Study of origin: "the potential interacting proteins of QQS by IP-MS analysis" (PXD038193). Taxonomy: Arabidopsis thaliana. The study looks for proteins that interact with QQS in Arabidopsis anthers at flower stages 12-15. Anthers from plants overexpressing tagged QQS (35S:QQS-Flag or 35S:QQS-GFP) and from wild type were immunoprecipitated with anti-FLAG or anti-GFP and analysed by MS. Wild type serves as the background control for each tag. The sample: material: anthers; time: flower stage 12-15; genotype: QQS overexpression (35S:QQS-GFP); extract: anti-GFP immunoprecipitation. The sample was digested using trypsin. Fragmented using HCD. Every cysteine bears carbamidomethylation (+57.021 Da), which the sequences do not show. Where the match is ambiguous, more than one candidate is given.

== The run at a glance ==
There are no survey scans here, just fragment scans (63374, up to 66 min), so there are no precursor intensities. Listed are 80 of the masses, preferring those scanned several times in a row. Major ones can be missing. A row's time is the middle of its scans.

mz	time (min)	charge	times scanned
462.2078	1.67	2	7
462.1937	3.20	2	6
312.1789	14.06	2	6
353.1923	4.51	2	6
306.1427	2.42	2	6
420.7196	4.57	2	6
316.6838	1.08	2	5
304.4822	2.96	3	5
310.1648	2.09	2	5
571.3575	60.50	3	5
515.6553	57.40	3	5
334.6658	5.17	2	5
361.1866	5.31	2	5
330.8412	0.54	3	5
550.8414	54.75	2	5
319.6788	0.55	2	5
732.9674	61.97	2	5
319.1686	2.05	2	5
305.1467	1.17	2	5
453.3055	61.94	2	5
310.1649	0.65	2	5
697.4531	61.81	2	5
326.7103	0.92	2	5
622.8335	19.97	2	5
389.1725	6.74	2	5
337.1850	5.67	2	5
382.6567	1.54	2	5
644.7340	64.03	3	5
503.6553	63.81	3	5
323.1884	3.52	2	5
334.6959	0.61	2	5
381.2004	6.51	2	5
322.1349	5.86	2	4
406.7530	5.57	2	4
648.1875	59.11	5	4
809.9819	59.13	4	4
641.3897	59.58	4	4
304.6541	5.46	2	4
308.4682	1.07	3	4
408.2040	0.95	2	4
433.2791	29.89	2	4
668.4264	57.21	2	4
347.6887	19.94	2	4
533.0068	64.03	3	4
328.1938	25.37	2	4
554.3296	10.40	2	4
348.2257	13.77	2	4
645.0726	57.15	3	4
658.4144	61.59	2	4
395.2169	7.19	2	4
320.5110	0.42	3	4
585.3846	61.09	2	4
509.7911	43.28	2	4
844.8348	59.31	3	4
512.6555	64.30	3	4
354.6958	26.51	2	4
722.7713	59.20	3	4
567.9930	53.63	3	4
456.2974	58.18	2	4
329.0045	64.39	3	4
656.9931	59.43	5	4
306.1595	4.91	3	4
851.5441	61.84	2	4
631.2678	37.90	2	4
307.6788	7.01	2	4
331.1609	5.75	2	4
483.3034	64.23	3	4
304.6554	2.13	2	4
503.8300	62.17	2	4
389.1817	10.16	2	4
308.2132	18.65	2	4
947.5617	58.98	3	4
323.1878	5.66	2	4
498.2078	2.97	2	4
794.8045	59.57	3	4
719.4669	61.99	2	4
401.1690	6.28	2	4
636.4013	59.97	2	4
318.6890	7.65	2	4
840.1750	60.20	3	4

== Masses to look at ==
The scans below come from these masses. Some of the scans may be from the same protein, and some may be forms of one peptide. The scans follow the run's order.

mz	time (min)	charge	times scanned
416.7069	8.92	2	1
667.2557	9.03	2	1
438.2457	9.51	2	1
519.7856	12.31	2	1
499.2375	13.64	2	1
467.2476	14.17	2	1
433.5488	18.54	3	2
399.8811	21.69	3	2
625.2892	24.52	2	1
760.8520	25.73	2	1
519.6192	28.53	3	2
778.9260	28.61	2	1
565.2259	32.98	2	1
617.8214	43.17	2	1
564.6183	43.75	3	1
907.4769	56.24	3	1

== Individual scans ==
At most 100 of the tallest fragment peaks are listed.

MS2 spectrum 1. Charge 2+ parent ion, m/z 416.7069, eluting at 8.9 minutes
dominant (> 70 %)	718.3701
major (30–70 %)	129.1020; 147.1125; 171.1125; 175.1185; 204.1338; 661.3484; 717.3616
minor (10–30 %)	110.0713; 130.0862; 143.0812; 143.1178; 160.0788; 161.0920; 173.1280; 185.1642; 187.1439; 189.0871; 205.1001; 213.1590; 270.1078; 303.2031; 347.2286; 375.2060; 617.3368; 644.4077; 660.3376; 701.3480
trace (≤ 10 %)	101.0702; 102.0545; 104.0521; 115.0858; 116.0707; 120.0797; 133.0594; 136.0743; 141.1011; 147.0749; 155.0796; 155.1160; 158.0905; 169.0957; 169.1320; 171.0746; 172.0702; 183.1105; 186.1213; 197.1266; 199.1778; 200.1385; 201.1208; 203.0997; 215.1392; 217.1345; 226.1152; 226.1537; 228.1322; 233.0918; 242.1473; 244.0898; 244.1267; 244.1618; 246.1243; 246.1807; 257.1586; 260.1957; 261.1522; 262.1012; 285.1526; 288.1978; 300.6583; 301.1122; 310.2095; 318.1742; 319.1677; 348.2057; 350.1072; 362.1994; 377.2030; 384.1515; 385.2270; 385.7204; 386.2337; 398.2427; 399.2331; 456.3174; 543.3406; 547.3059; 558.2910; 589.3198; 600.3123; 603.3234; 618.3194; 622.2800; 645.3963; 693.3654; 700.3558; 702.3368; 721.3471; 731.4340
Putative IDs: not identified

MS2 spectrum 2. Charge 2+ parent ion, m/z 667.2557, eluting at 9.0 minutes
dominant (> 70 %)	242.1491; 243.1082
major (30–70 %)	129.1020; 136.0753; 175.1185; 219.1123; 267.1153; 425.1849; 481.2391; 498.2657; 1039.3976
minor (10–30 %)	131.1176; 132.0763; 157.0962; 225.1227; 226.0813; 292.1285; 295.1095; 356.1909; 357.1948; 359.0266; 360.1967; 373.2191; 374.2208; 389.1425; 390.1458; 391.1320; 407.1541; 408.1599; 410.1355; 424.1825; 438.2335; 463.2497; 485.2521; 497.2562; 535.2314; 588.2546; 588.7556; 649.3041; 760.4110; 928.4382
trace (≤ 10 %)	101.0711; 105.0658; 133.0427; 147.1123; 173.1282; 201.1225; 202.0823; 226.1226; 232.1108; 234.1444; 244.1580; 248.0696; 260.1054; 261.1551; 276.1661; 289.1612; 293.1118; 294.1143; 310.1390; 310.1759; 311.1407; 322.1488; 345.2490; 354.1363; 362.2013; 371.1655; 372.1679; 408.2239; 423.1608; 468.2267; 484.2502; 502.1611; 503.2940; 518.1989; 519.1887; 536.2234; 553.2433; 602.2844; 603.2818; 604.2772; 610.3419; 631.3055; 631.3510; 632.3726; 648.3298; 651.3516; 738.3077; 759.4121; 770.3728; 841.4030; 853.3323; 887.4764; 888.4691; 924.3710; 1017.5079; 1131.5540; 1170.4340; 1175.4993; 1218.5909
Putative IDs:
* YMDADCDTGASK	high
Ion assignments:
129.10 → y(1)-H2O
133.04 → immonium C(cam)
136.08 → immonium Y
147.11 → y(1)
234.14 → y(2)
267.12 → a(2)
295.11 → b(2)
362.20 → y(4)
410.14 → b(3)
463.25 → y(5)
738.31 → y(7)
853.33 → y(8)
924.37 → y(9)
1039.40 → y(10)
1170.43 → y(11)

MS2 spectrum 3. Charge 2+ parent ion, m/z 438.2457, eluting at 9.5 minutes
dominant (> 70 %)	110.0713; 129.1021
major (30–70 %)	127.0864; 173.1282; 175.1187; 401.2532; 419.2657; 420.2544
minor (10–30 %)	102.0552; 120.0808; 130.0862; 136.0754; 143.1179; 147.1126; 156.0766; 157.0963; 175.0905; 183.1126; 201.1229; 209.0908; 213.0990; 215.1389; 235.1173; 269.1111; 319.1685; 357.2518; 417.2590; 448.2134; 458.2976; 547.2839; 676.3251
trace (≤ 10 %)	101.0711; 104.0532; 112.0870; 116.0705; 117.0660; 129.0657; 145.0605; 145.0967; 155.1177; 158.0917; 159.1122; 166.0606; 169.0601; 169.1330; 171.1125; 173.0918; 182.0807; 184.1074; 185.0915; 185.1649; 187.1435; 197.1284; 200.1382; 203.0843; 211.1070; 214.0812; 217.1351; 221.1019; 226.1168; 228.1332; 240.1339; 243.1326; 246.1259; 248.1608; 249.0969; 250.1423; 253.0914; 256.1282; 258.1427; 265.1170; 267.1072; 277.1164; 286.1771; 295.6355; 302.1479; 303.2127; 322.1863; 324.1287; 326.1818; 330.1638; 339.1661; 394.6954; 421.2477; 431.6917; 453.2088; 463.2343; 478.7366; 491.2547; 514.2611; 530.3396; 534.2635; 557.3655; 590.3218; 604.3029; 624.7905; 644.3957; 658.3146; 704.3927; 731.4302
Putative IDs:
* GSSSVTPLK	fairly high
Ion assignments:
117.07 → a(2)
129.10 → y(1)-H2O
130.09 → y(1)-NH3
145.06 → b(2)
147.11 → y(1)
214.08 → b(3)-H2O
357.25 → y(3)
458.30 → y(4)
557.37 → y(5)
644.40 → y(6)
731.43 → y(7)

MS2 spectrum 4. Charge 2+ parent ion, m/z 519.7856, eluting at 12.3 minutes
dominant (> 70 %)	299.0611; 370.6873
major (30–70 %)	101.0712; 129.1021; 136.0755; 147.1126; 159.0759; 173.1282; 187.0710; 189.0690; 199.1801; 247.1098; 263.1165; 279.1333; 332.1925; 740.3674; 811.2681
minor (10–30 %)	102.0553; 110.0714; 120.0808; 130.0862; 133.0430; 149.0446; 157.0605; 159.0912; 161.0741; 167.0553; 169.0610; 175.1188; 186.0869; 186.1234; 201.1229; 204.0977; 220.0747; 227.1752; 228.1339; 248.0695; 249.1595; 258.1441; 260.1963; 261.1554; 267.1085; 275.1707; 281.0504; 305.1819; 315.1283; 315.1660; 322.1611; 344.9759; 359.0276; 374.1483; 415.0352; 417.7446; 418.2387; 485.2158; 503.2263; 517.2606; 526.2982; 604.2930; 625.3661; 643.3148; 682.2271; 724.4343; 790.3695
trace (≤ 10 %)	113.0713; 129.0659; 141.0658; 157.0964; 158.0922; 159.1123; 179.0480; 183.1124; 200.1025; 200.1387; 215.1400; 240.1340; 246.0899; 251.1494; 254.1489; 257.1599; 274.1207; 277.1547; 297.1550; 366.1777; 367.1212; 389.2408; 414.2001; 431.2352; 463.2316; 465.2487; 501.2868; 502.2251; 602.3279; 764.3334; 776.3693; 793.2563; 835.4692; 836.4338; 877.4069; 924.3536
Putative IDs:
* DAQVVHELK	high
Ion assignments:
101.07 → immonium Q
102.06 → immonium E
110.07 → immonium H
129.10 → y(1)-H2O
130.09 → y(1)-NH3
147.11 → y(1)
159.08 → a(2)
169.06 → b(2)-H2O
187.07 → b(2)
260.20 → y(2)
315.13 → b(3)
389.24 → y(3)
414.20 → b(4)
417.74 → y(7)-H2O^2
418.24 → y(7)-NH3^2
526.30 → y(4)
625.37 → y(5)
724.43 → y(6)
835.47 → y(7)-NH3

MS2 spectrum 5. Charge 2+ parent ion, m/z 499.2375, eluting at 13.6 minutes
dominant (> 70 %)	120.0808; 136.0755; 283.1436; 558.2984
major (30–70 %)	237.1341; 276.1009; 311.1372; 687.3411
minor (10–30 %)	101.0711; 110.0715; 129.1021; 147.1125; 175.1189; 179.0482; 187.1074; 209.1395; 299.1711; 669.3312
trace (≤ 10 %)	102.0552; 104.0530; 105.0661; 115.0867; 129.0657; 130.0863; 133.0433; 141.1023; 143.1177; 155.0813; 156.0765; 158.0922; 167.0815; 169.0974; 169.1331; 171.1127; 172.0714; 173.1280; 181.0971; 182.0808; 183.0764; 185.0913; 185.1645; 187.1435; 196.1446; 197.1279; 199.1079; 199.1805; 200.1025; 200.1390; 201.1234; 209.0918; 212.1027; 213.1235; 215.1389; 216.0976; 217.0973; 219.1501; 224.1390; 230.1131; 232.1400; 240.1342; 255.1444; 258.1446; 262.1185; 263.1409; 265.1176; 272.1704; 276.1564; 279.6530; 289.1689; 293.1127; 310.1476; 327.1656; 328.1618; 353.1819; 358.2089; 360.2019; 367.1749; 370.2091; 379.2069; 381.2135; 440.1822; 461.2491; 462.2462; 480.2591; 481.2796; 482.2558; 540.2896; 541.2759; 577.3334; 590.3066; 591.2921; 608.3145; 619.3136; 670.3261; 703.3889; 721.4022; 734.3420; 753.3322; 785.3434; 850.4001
Putative IDs:
* FYEPTQGR	fairly high
Ion assignments:
101.07 → immonium Q
102.06 → immonium E
120.08 → immonium F
136.08 → immonium Y
158.09 → y(1)-NH3
171.11 → int. PT-CO
175.12 → y(1)
181.10 → int. PT-H2O
199.11 → int. PT
212.10 → int. TQ-H2O
230.11 → int. TQ
232.14 → y(2)
265.12 → int. YE-CO
279.65 → y(5)^2
283.14 → a(2)
293.11 → int. YE
311.14 → b(2)
327.17 → int. PTQ
360.20 → y(3)
440.18 → b(3)
461.25 → y(4)
540.29 → y(5)-H2O
541.28 → y(5)-NH3
558.30 → y(5)
669.33 → y(6)-H2O
687.34 → y(6)
850.40 → y(7)

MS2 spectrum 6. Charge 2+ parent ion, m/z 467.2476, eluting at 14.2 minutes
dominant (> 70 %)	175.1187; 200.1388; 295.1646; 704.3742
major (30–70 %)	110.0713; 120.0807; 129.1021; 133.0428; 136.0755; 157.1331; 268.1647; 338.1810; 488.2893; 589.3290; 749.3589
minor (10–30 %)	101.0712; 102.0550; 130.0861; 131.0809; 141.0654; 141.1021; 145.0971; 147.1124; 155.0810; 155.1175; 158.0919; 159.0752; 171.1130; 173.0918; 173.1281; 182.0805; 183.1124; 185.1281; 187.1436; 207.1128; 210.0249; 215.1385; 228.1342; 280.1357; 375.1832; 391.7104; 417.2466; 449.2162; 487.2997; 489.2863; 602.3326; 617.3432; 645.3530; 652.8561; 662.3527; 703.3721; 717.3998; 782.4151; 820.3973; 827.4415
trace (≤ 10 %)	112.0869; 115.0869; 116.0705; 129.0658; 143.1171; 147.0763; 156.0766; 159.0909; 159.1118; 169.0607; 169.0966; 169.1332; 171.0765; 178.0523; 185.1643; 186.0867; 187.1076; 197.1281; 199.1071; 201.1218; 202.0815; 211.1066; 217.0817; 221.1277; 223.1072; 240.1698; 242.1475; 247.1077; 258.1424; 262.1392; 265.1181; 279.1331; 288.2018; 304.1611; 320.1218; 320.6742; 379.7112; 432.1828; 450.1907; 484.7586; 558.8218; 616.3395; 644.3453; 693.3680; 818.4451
Putative IDs:
* LACTALER	fairly high
Ion assignments:
102.06 → immonium E
112.09 → immonium R-NH3
133.04 → immonium C(cam)
157.13 → a(2)
158.09 → y(1)-NH3
175.12 → y(1)
185.13 → b(2)
295.16 → y(5)^2
304.16 → y(2)
375.18 → y(6)^2
417.25 → y(3)
589.33 → y(5)
749.36 → y(6)
820.40 → y(7)

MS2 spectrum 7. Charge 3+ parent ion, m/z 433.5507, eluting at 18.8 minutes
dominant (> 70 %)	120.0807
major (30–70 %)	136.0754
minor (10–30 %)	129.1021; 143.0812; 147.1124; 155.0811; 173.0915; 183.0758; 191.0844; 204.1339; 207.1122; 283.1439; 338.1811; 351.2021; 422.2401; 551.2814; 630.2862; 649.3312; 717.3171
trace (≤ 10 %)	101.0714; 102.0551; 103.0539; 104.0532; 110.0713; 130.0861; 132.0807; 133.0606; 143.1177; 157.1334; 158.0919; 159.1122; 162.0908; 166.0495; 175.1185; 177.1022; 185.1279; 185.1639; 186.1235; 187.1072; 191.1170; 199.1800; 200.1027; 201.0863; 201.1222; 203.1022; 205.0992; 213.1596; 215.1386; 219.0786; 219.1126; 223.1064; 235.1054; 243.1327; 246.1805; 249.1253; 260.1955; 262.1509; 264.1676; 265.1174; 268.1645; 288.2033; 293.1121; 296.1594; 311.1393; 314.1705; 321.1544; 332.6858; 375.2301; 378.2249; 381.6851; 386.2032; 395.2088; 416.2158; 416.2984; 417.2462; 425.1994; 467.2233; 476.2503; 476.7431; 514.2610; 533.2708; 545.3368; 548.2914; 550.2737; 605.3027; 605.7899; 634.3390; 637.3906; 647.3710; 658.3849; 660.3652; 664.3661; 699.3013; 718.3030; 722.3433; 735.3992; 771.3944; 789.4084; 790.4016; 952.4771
Putative IDs:
* AQFYEDEIRK	high
Ion assignments:
101.07 → immonium Q
102.06 → immonium E
120.08 → immonium F
129.10 → y(1)-H2O
130.09 → y(1)-NH3
136.08 → immonium Y
147.11 → y(1)
183.08 → b(2)-NH3
200.10 → b(2)
264.17 → y(4)-H2O^2
386.20 → y(6)-H2O^2
395.21 → y(6)^2
416.30 → y(3)
476.74 → y(7)^2
514.26 → int. DEIR
545.34 → y(4)
550.27 → y(8)^2
605.30 → y(9)-H2O^2
605.79 → y(9)-NH3^2
660.37 → y(5)
771.39 → y(6)-H2O
789.41 → y(6)
952.48 → y(7)

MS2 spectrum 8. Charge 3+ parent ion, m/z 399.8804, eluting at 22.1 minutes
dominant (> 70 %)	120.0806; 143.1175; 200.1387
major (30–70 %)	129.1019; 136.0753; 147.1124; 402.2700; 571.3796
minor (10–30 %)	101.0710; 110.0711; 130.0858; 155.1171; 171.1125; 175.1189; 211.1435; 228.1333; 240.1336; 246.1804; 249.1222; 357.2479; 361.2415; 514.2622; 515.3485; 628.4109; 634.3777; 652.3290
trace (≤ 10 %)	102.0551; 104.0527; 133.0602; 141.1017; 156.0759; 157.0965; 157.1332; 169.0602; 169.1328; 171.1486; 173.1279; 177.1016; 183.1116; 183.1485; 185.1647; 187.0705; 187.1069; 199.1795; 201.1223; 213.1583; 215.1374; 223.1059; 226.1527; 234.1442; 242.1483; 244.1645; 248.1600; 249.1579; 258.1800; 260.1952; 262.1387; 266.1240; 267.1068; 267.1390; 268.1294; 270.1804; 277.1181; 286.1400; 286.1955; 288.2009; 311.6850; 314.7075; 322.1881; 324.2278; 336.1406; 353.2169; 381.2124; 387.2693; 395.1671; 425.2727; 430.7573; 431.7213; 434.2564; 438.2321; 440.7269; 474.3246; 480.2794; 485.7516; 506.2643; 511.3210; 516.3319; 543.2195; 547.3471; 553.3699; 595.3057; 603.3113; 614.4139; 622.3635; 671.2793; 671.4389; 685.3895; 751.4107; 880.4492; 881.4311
Putative IDs:
* GLFEEHQPLK	high
Ion assignments:
101.07 → immonium Q
102.06 → immonium E
110.07 → immonium H
120.08 → immonium F
129.10 → y(1)-H2O
130.09 → y(1)-NH3
143.12 → a(2)
147.11 → y(1)
171.11 → b(2)
260.20 → y(2)
311.69 → y(5)^2
357.25 → y(3)
395.17 → int. EHQ
431.72 → y(7)-H2O^2
440.73 → y(7)^2
514.26 → y(8)^2
543.22 → int. FEEH
622.36 → y(5)
751.41 → y(6)
880.45 → y(7)

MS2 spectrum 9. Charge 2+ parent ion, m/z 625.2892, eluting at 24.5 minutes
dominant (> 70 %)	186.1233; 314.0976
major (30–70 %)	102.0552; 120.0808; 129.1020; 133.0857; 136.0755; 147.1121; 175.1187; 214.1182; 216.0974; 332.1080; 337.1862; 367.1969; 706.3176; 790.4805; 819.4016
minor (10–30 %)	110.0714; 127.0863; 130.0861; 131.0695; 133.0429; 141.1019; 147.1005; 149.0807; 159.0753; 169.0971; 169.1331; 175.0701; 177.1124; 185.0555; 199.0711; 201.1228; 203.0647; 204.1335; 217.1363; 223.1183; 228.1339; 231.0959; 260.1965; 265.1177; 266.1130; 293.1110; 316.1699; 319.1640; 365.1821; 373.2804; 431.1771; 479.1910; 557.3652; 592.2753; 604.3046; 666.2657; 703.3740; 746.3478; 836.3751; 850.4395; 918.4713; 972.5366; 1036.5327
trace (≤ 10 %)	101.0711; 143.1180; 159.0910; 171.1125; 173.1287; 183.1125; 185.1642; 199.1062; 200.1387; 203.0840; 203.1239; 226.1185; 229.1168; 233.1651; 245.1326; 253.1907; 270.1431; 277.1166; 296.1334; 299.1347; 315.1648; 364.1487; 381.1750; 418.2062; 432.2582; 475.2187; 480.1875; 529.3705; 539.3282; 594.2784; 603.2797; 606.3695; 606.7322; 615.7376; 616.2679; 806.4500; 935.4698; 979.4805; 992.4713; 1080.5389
Putative IDs:
* DSEVLNLCDGK	high
Ion assignments:
102.06 → immonium E
129.10 → y(1)-H2O
130.09 → y(1)-NH3
133.04 → immonium C(cam)
147.11 → y(1)
175.07 → a(2)
185.06 → b(2)-H2O
186.12 → y(2)-H2O
203.06 → b(2)
204.13 → y(2)
314.10 → b(3)-H2O
319.16 → y(3)
332.11 → b(3)
431.18 → b(4)
479.19 → y(4)
592.28 → y(5)
706.32 → y(6)
819.40 → y(7)
918.47 → y(8)
Probably co-isolated: APTEFVGDVSAR, charge 2, m/z 624.81; its peaks: b(2) 169.10, y(1) 175.12, b(3) 270.14, y(4) 432.26, y(6) 604.30, y(7) 703.37, y(8) 850.44, y(9) 979.48

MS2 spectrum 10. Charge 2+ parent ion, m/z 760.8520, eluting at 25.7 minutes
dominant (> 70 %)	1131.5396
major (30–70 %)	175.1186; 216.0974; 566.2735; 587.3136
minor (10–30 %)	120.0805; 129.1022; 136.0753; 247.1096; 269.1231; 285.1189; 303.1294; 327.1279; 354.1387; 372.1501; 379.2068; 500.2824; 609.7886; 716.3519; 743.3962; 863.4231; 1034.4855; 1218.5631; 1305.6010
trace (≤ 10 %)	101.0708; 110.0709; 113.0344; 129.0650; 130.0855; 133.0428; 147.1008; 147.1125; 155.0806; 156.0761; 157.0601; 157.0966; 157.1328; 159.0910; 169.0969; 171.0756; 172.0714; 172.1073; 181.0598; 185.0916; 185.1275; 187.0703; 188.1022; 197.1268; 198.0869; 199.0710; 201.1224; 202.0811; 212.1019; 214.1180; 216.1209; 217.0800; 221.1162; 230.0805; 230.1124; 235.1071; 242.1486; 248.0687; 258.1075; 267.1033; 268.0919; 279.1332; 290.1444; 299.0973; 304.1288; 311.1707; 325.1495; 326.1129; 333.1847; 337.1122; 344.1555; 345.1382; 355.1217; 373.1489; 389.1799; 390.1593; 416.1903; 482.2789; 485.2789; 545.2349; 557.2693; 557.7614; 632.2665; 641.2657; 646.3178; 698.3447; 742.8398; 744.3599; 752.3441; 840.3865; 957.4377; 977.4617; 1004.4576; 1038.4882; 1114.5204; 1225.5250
Putative IDs:
* TNSSPGNFESPLDR	high
Ion assignments:
120.08 → immonium F
155.08 → int. PG
157.10 → int. SP-CO
172.07 → int. GN
175.12 → y(1)
185.09 → int. SP
188.10 → a(2)
198.09 → b(2)-H2O
199.07 → b(2)-NH3
202.08 → int. NS
216.10 → b(2)
217.08 → int. ES
269.12 → int. PGN
285.12 → b(3)-H2O
290.14 → y(2)
303.13 → b(3)
372.15 → b(4)-H2O
390.16 → b(4)
416.19 → int. PGNF
500.28 → y(4)
545.23 → int. PGNFE
557.27 → y(10)-H2O^2
557.76 → y(10)-NH3^2
566.27 → y(10)^2
587.31 → y(5)
609.79 → y(11)^2
632.27 → int. PGNFES
698.34 → y(6)-H2O
716.35 → y(6)
752.34 → p-NH3^2
863.42 → y(7)
977.46 → y(8)
1034.49 → y(9)
1114.52 → y(10)-NH3
1131.54 → y(10)
1218.56 → y(11)
1305.60 → y(12)

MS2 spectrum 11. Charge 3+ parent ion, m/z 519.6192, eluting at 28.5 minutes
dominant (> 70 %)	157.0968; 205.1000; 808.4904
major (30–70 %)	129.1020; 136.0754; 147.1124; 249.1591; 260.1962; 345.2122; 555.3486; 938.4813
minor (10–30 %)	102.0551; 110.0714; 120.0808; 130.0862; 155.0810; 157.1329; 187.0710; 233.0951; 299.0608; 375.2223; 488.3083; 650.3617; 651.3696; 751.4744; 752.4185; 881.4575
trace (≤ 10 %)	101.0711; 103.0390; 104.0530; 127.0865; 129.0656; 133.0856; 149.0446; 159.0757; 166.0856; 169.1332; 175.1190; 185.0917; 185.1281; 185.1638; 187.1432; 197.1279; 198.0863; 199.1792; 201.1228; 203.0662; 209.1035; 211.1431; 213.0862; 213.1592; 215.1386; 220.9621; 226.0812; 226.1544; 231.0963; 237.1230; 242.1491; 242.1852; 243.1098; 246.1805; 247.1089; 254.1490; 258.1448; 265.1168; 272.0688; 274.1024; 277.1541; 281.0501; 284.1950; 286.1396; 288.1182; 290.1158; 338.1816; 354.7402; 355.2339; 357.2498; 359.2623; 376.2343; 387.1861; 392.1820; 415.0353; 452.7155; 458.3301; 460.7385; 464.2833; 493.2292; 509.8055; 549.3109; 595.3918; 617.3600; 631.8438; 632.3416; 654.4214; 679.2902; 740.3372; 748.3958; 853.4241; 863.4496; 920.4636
Putative IDs:
* YLQNSGADIHVIVK	high
Ion assignments:
101.07 → immonium Q
110.07 → immonium H
129.10 → y(1)-H2O
130.09 → y(1)-NH3
136.08 → immonium Y
147.11 → y(1)
246.18 → y(2)
249.16 → a(2)
277.15 → b(2)
354.74 → y(6)^2
359.26 → y(3)
458.33 → y(4)
595.39 → y(5)
631.84 → y(12)-H2O^2
632.34 → y(12)-NH3^2
Probably co-isolated: VGETYLDLK, charge 2, m/z 519.28; its peaks: b(2) 157.10, y(2) 260.20, b(3) 286.14, y(3) 375.22, b(4) 387.19, y(4) 488.31, y(5) 651.37, y(6) 752.42, y(7) 881.46, y(8) 938.48

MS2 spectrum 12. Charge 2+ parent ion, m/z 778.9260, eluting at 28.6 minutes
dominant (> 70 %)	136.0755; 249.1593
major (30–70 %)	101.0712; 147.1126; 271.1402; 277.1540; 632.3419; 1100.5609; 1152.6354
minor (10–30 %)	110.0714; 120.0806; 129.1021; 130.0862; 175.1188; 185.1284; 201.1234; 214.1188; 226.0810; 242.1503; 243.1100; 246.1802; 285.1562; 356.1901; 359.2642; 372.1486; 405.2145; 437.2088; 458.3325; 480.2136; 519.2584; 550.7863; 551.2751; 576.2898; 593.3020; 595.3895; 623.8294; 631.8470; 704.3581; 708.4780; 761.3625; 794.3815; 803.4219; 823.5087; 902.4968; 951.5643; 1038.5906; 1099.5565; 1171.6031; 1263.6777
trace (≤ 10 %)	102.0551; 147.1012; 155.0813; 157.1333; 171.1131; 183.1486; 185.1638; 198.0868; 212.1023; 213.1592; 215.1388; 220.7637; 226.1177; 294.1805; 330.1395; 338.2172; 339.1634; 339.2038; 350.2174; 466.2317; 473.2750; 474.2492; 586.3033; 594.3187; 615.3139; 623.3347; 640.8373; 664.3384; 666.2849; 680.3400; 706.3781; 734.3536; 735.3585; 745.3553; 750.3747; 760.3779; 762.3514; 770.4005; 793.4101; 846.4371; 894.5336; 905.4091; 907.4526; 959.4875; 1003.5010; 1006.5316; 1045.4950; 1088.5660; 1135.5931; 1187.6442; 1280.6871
Same neutral mass as scan 11, at another charge and at about the same time. Recurring here: scan 11's b(2), y(1), y(2), y(3), y(4) and y(5).
Putative IDs:
* YLQNSGADIHVIVK	high
Ion assignments:
101.07 → immonium Q
110.07 → immonium H
129.10 → y(1)-H2O
130.09 → y(1)-NH3
136.08 → immonium Y
147.11 → y(1)
185.16 → int. VI-CO
213.16 → int. VI
242.15 → int. LQ
243.11 → int. QN
246.18 → y(2)
249.16 → a(2)
277.15 → b(2)
330.14 → int. QNS
350.22 → int. IHV
356.19 → int. LQN
359.26 → y(3)
405.21 → b(3)
458.33 → y(4)
519.26 → b(4)
595.39 → y(5)
631.85 → y(12)-H2O^2
632.34 → y(12)-NH3^2
708.48 → y(6)
734.35 → b(7)
770.40 → p-NH3^2
823.51 → y(7)
894.53 → y(8)
951.56 → y(9)
1038.59 → y(10)
1135.59 → y(11)-NH3
1152.64 → y(11)
1263.68 → y(12)-NH3
1280.69 → y(12)

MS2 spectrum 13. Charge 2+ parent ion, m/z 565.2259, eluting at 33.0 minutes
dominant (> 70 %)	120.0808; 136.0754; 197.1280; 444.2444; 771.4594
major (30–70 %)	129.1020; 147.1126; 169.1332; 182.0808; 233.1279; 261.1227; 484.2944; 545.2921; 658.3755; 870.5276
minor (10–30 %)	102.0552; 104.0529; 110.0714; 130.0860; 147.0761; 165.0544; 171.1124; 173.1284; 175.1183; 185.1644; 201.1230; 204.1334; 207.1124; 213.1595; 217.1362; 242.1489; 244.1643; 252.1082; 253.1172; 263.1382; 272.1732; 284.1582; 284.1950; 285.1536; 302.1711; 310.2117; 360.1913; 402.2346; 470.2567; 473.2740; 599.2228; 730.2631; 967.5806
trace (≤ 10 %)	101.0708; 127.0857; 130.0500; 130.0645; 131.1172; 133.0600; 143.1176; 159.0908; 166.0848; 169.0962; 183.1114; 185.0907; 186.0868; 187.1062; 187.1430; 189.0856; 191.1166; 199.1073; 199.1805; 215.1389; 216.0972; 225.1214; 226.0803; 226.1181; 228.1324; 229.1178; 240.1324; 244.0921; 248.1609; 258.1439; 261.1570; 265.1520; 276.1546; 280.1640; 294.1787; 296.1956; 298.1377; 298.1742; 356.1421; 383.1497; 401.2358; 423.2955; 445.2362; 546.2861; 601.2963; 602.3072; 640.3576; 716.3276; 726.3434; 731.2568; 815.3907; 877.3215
Putative IDs:
* NHMSEMFAY	medium
Ion assignments:
102.06 → immonium E
104.05 → immonium M
110.07 → immonium H
120.08 → immonium F
136.08 → immonium Y
182.08 → y(1)
252.11 → b(2)
253.12 → y(2)
383.15 → b(3)
599.22 → b(5)
730.26 → b(6)

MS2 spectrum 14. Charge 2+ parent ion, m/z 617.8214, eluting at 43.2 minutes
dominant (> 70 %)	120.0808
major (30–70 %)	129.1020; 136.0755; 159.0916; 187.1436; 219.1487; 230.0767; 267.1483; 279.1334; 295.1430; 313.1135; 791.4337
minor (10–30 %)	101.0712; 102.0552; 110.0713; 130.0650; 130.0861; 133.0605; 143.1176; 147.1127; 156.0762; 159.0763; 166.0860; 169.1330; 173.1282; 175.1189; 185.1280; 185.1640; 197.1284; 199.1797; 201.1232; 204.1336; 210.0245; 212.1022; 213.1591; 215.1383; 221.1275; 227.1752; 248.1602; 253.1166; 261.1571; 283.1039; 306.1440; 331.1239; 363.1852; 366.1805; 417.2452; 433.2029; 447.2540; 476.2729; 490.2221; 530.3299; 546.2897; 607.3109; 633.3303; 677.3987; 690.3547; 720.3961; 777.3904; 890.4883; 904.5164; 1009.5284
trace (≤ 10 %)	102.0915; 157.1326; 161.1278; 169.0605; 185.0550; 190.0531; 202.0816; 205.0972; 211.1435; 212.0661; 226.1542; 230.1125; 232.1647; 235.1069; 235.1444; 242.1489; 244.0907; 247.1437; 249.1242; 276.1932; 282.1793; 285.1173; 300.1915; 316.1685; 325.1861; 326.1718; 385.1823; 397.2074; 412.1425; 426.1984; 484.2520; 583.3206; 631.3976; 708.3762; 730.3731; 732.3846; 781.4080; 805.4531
Putative IDs:
* DNTIAIMLDTK	high
Ion assignments:
129.10 → y(1)-H2O
130.09 → y(1)-NH3
147.11 → y(1)
202.08 → a(2)
212.07 → b(2)-H2O
230.08 → b(2)
248.16 → y(2)
313.11 → b(3)-H2O
331.12 → b(3)
363.19 → y(3)
426.20 → b(4)-H2O
476.27 → y(4)
607.31 → y(5)
720.40 → y(6)
791.43 → y(7)
904.52 → y(8)

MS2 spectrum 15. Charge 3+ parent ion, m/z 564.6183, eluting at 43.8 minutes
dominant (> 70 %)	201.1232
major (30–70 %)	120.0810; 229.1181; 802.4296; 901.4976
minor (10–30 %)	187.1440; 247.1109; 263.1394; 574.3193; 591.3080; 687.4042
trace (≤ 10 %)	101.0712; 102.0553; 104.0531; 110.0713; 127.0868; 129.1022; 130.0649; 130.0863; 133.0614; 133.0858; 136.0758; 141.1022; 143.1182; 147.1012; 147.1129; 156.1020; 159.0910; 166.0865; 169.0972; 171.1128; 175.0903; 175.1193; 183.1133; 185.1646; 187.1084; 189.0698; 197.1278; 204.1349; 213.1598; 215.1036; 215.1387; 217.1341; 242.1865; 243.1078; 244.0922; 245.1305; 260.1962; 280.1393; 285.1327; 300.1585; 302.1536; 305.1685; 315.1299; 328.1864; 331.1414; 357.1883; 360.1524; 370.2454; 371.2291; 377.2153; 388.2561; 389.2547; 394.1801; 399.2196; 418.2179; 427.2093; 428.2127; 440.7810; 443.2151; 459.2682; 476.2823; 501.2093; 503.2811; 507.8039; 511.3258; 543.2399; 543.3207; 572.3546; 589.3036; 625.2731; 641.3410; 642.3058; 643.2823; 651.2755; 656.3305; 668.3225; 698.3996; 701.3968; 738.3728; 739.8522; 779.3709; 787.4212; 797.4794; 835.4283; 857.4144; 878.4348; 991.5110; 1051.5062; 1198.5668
Putative IDs:
* TIAAHFTDPFDVTTR	high
Ion assignments:
110.07 → immonium H
120.08 → immonium F
175.12 → y(1)
187.14 → a(2)
197.13 → b(2)-H2O
215.14 → b(2)
280.14 → int. AAH
360.15 → int. DPF
377.22 → y(3)
418.22 → y(7)^2
427.21 → int. AAHF
476.28 → y(4)
501.21 → int. HFTD
591.31 → y(5)
641.34 → b(6)
668.32 → y(11)^2
738.37 → y(6)
835.43 → y(7)
857.41 → b(8)
1051.51 → y(9)
1198.57 → y(10)

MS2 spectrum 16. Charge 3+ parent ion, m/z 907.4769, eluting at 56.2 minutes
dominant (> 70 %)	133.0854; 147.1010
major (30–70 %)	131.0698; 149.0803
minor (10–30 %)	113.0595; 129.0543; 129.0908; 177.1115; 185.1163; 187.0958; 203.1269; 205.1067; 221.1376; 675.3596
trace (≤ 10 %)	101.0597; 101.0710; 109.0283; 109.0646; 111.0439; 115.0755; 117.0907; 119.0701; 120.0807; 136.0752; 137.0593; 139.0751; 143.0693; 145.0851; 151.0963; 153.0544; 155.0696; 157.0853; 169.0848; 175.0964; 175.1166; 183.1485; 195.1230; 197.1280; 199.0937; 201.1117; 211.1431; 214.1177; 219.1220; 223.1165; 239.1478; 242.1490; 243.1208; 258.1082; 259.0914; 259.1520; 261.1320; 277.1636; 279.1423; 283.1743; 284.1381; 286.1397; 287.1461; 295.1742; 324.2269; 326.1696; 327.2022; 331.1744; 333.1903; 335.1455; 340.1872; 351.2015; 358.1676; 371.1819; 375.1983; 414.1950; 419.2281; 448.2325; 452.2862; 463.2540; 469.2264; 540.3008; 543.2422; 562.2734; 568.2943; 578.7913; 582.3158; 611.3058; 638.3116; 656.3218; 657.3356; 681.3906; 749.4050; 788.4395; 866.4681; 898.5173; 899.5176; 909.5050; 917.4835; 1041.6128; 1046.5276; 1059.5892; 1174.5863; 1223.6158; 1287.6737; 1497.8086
Putative IDs:
* GDLGAELPIEEVPILQEEIINLCR	fairly high
Ion assignments:
101.07 → immonium Q
175.12 → y(1)
286.14 → b(3)
335.15 → y(2)
414.20 → b(5)
448.23 → y(3)
543.24 → b(6)
562.27 → y(4)
578.79 → y(9)-H2O^2
638.31 → b(7)-H2O
656.32 → b(7)
675.36 → y(5)
749.41 → y(12)^2
788.44 → y(6)
866.47 → b(9)
917.48 → y(7)
1046.53 → y(8)
1174.59 → y(9)
1223.62 → b(12)
1287.67 → y(10)
1497.81 → y(12)

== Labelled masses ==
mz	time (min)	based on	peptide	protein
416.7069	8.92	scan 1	unassigned	-
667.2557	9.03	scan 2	YMDADCDTGASK	TRS130
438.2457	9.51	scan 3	GSSSVTPLK	TRS130
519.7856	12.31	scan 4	DAQVVHELK	PKP2
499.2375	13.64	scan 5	FYEPTQGR	ABCB28
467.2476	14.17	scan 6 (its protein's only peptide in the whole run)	LACTALER	ATP synthase mitochondrial F1 complex assembly factor 2 (A0A178U9M1) (rests on one peptide)
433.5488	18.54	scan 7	AQFYEDEIRK	TRS130
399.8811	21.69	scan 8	GLFEEHQPLK	TRS130
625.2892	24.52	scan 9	DSEVLNLCDGK	TRS130
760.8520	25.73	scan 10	TNSSPGNFESPLDR	TRS130
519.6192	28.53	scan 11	YLQNSGADIHVIVK	PKP2
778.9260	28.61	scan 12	YLQNSGADIHVIVK	PKP2
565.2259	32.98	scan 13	NHMSEMFAY (uncertain)	PKP2, if the peptide is right
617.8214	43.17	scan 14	DNTIAIMLDTK	PKP2
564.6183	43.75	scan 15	TIAAHFTDPFDVTTR	TRS130
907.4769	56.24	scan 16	GDLGAELPIEEVPILQEEIINLCR	PKP2

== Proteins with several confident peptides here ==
- Scans 2, 3, 7, 8, 9, 10 and 15: 7 peptides of Trafficking protein particle complex II-specific subunit 130 homolog (TRS130, F4K0C4). These scans cover residues 34-43, 192-201, 517-530, 881-892, 907-917, 945-953 and 980-994 of its 1259 residues.
- Scans 4, 11, 12, 14 and 16: 4 peptides of Plastidial pyruvate kinase 2 (PKP2, Q9FLW9). These scans cover residues 167-177, 302-310, 312-325 and 350-373 of its 579 residues. Scan 13 may belong here too.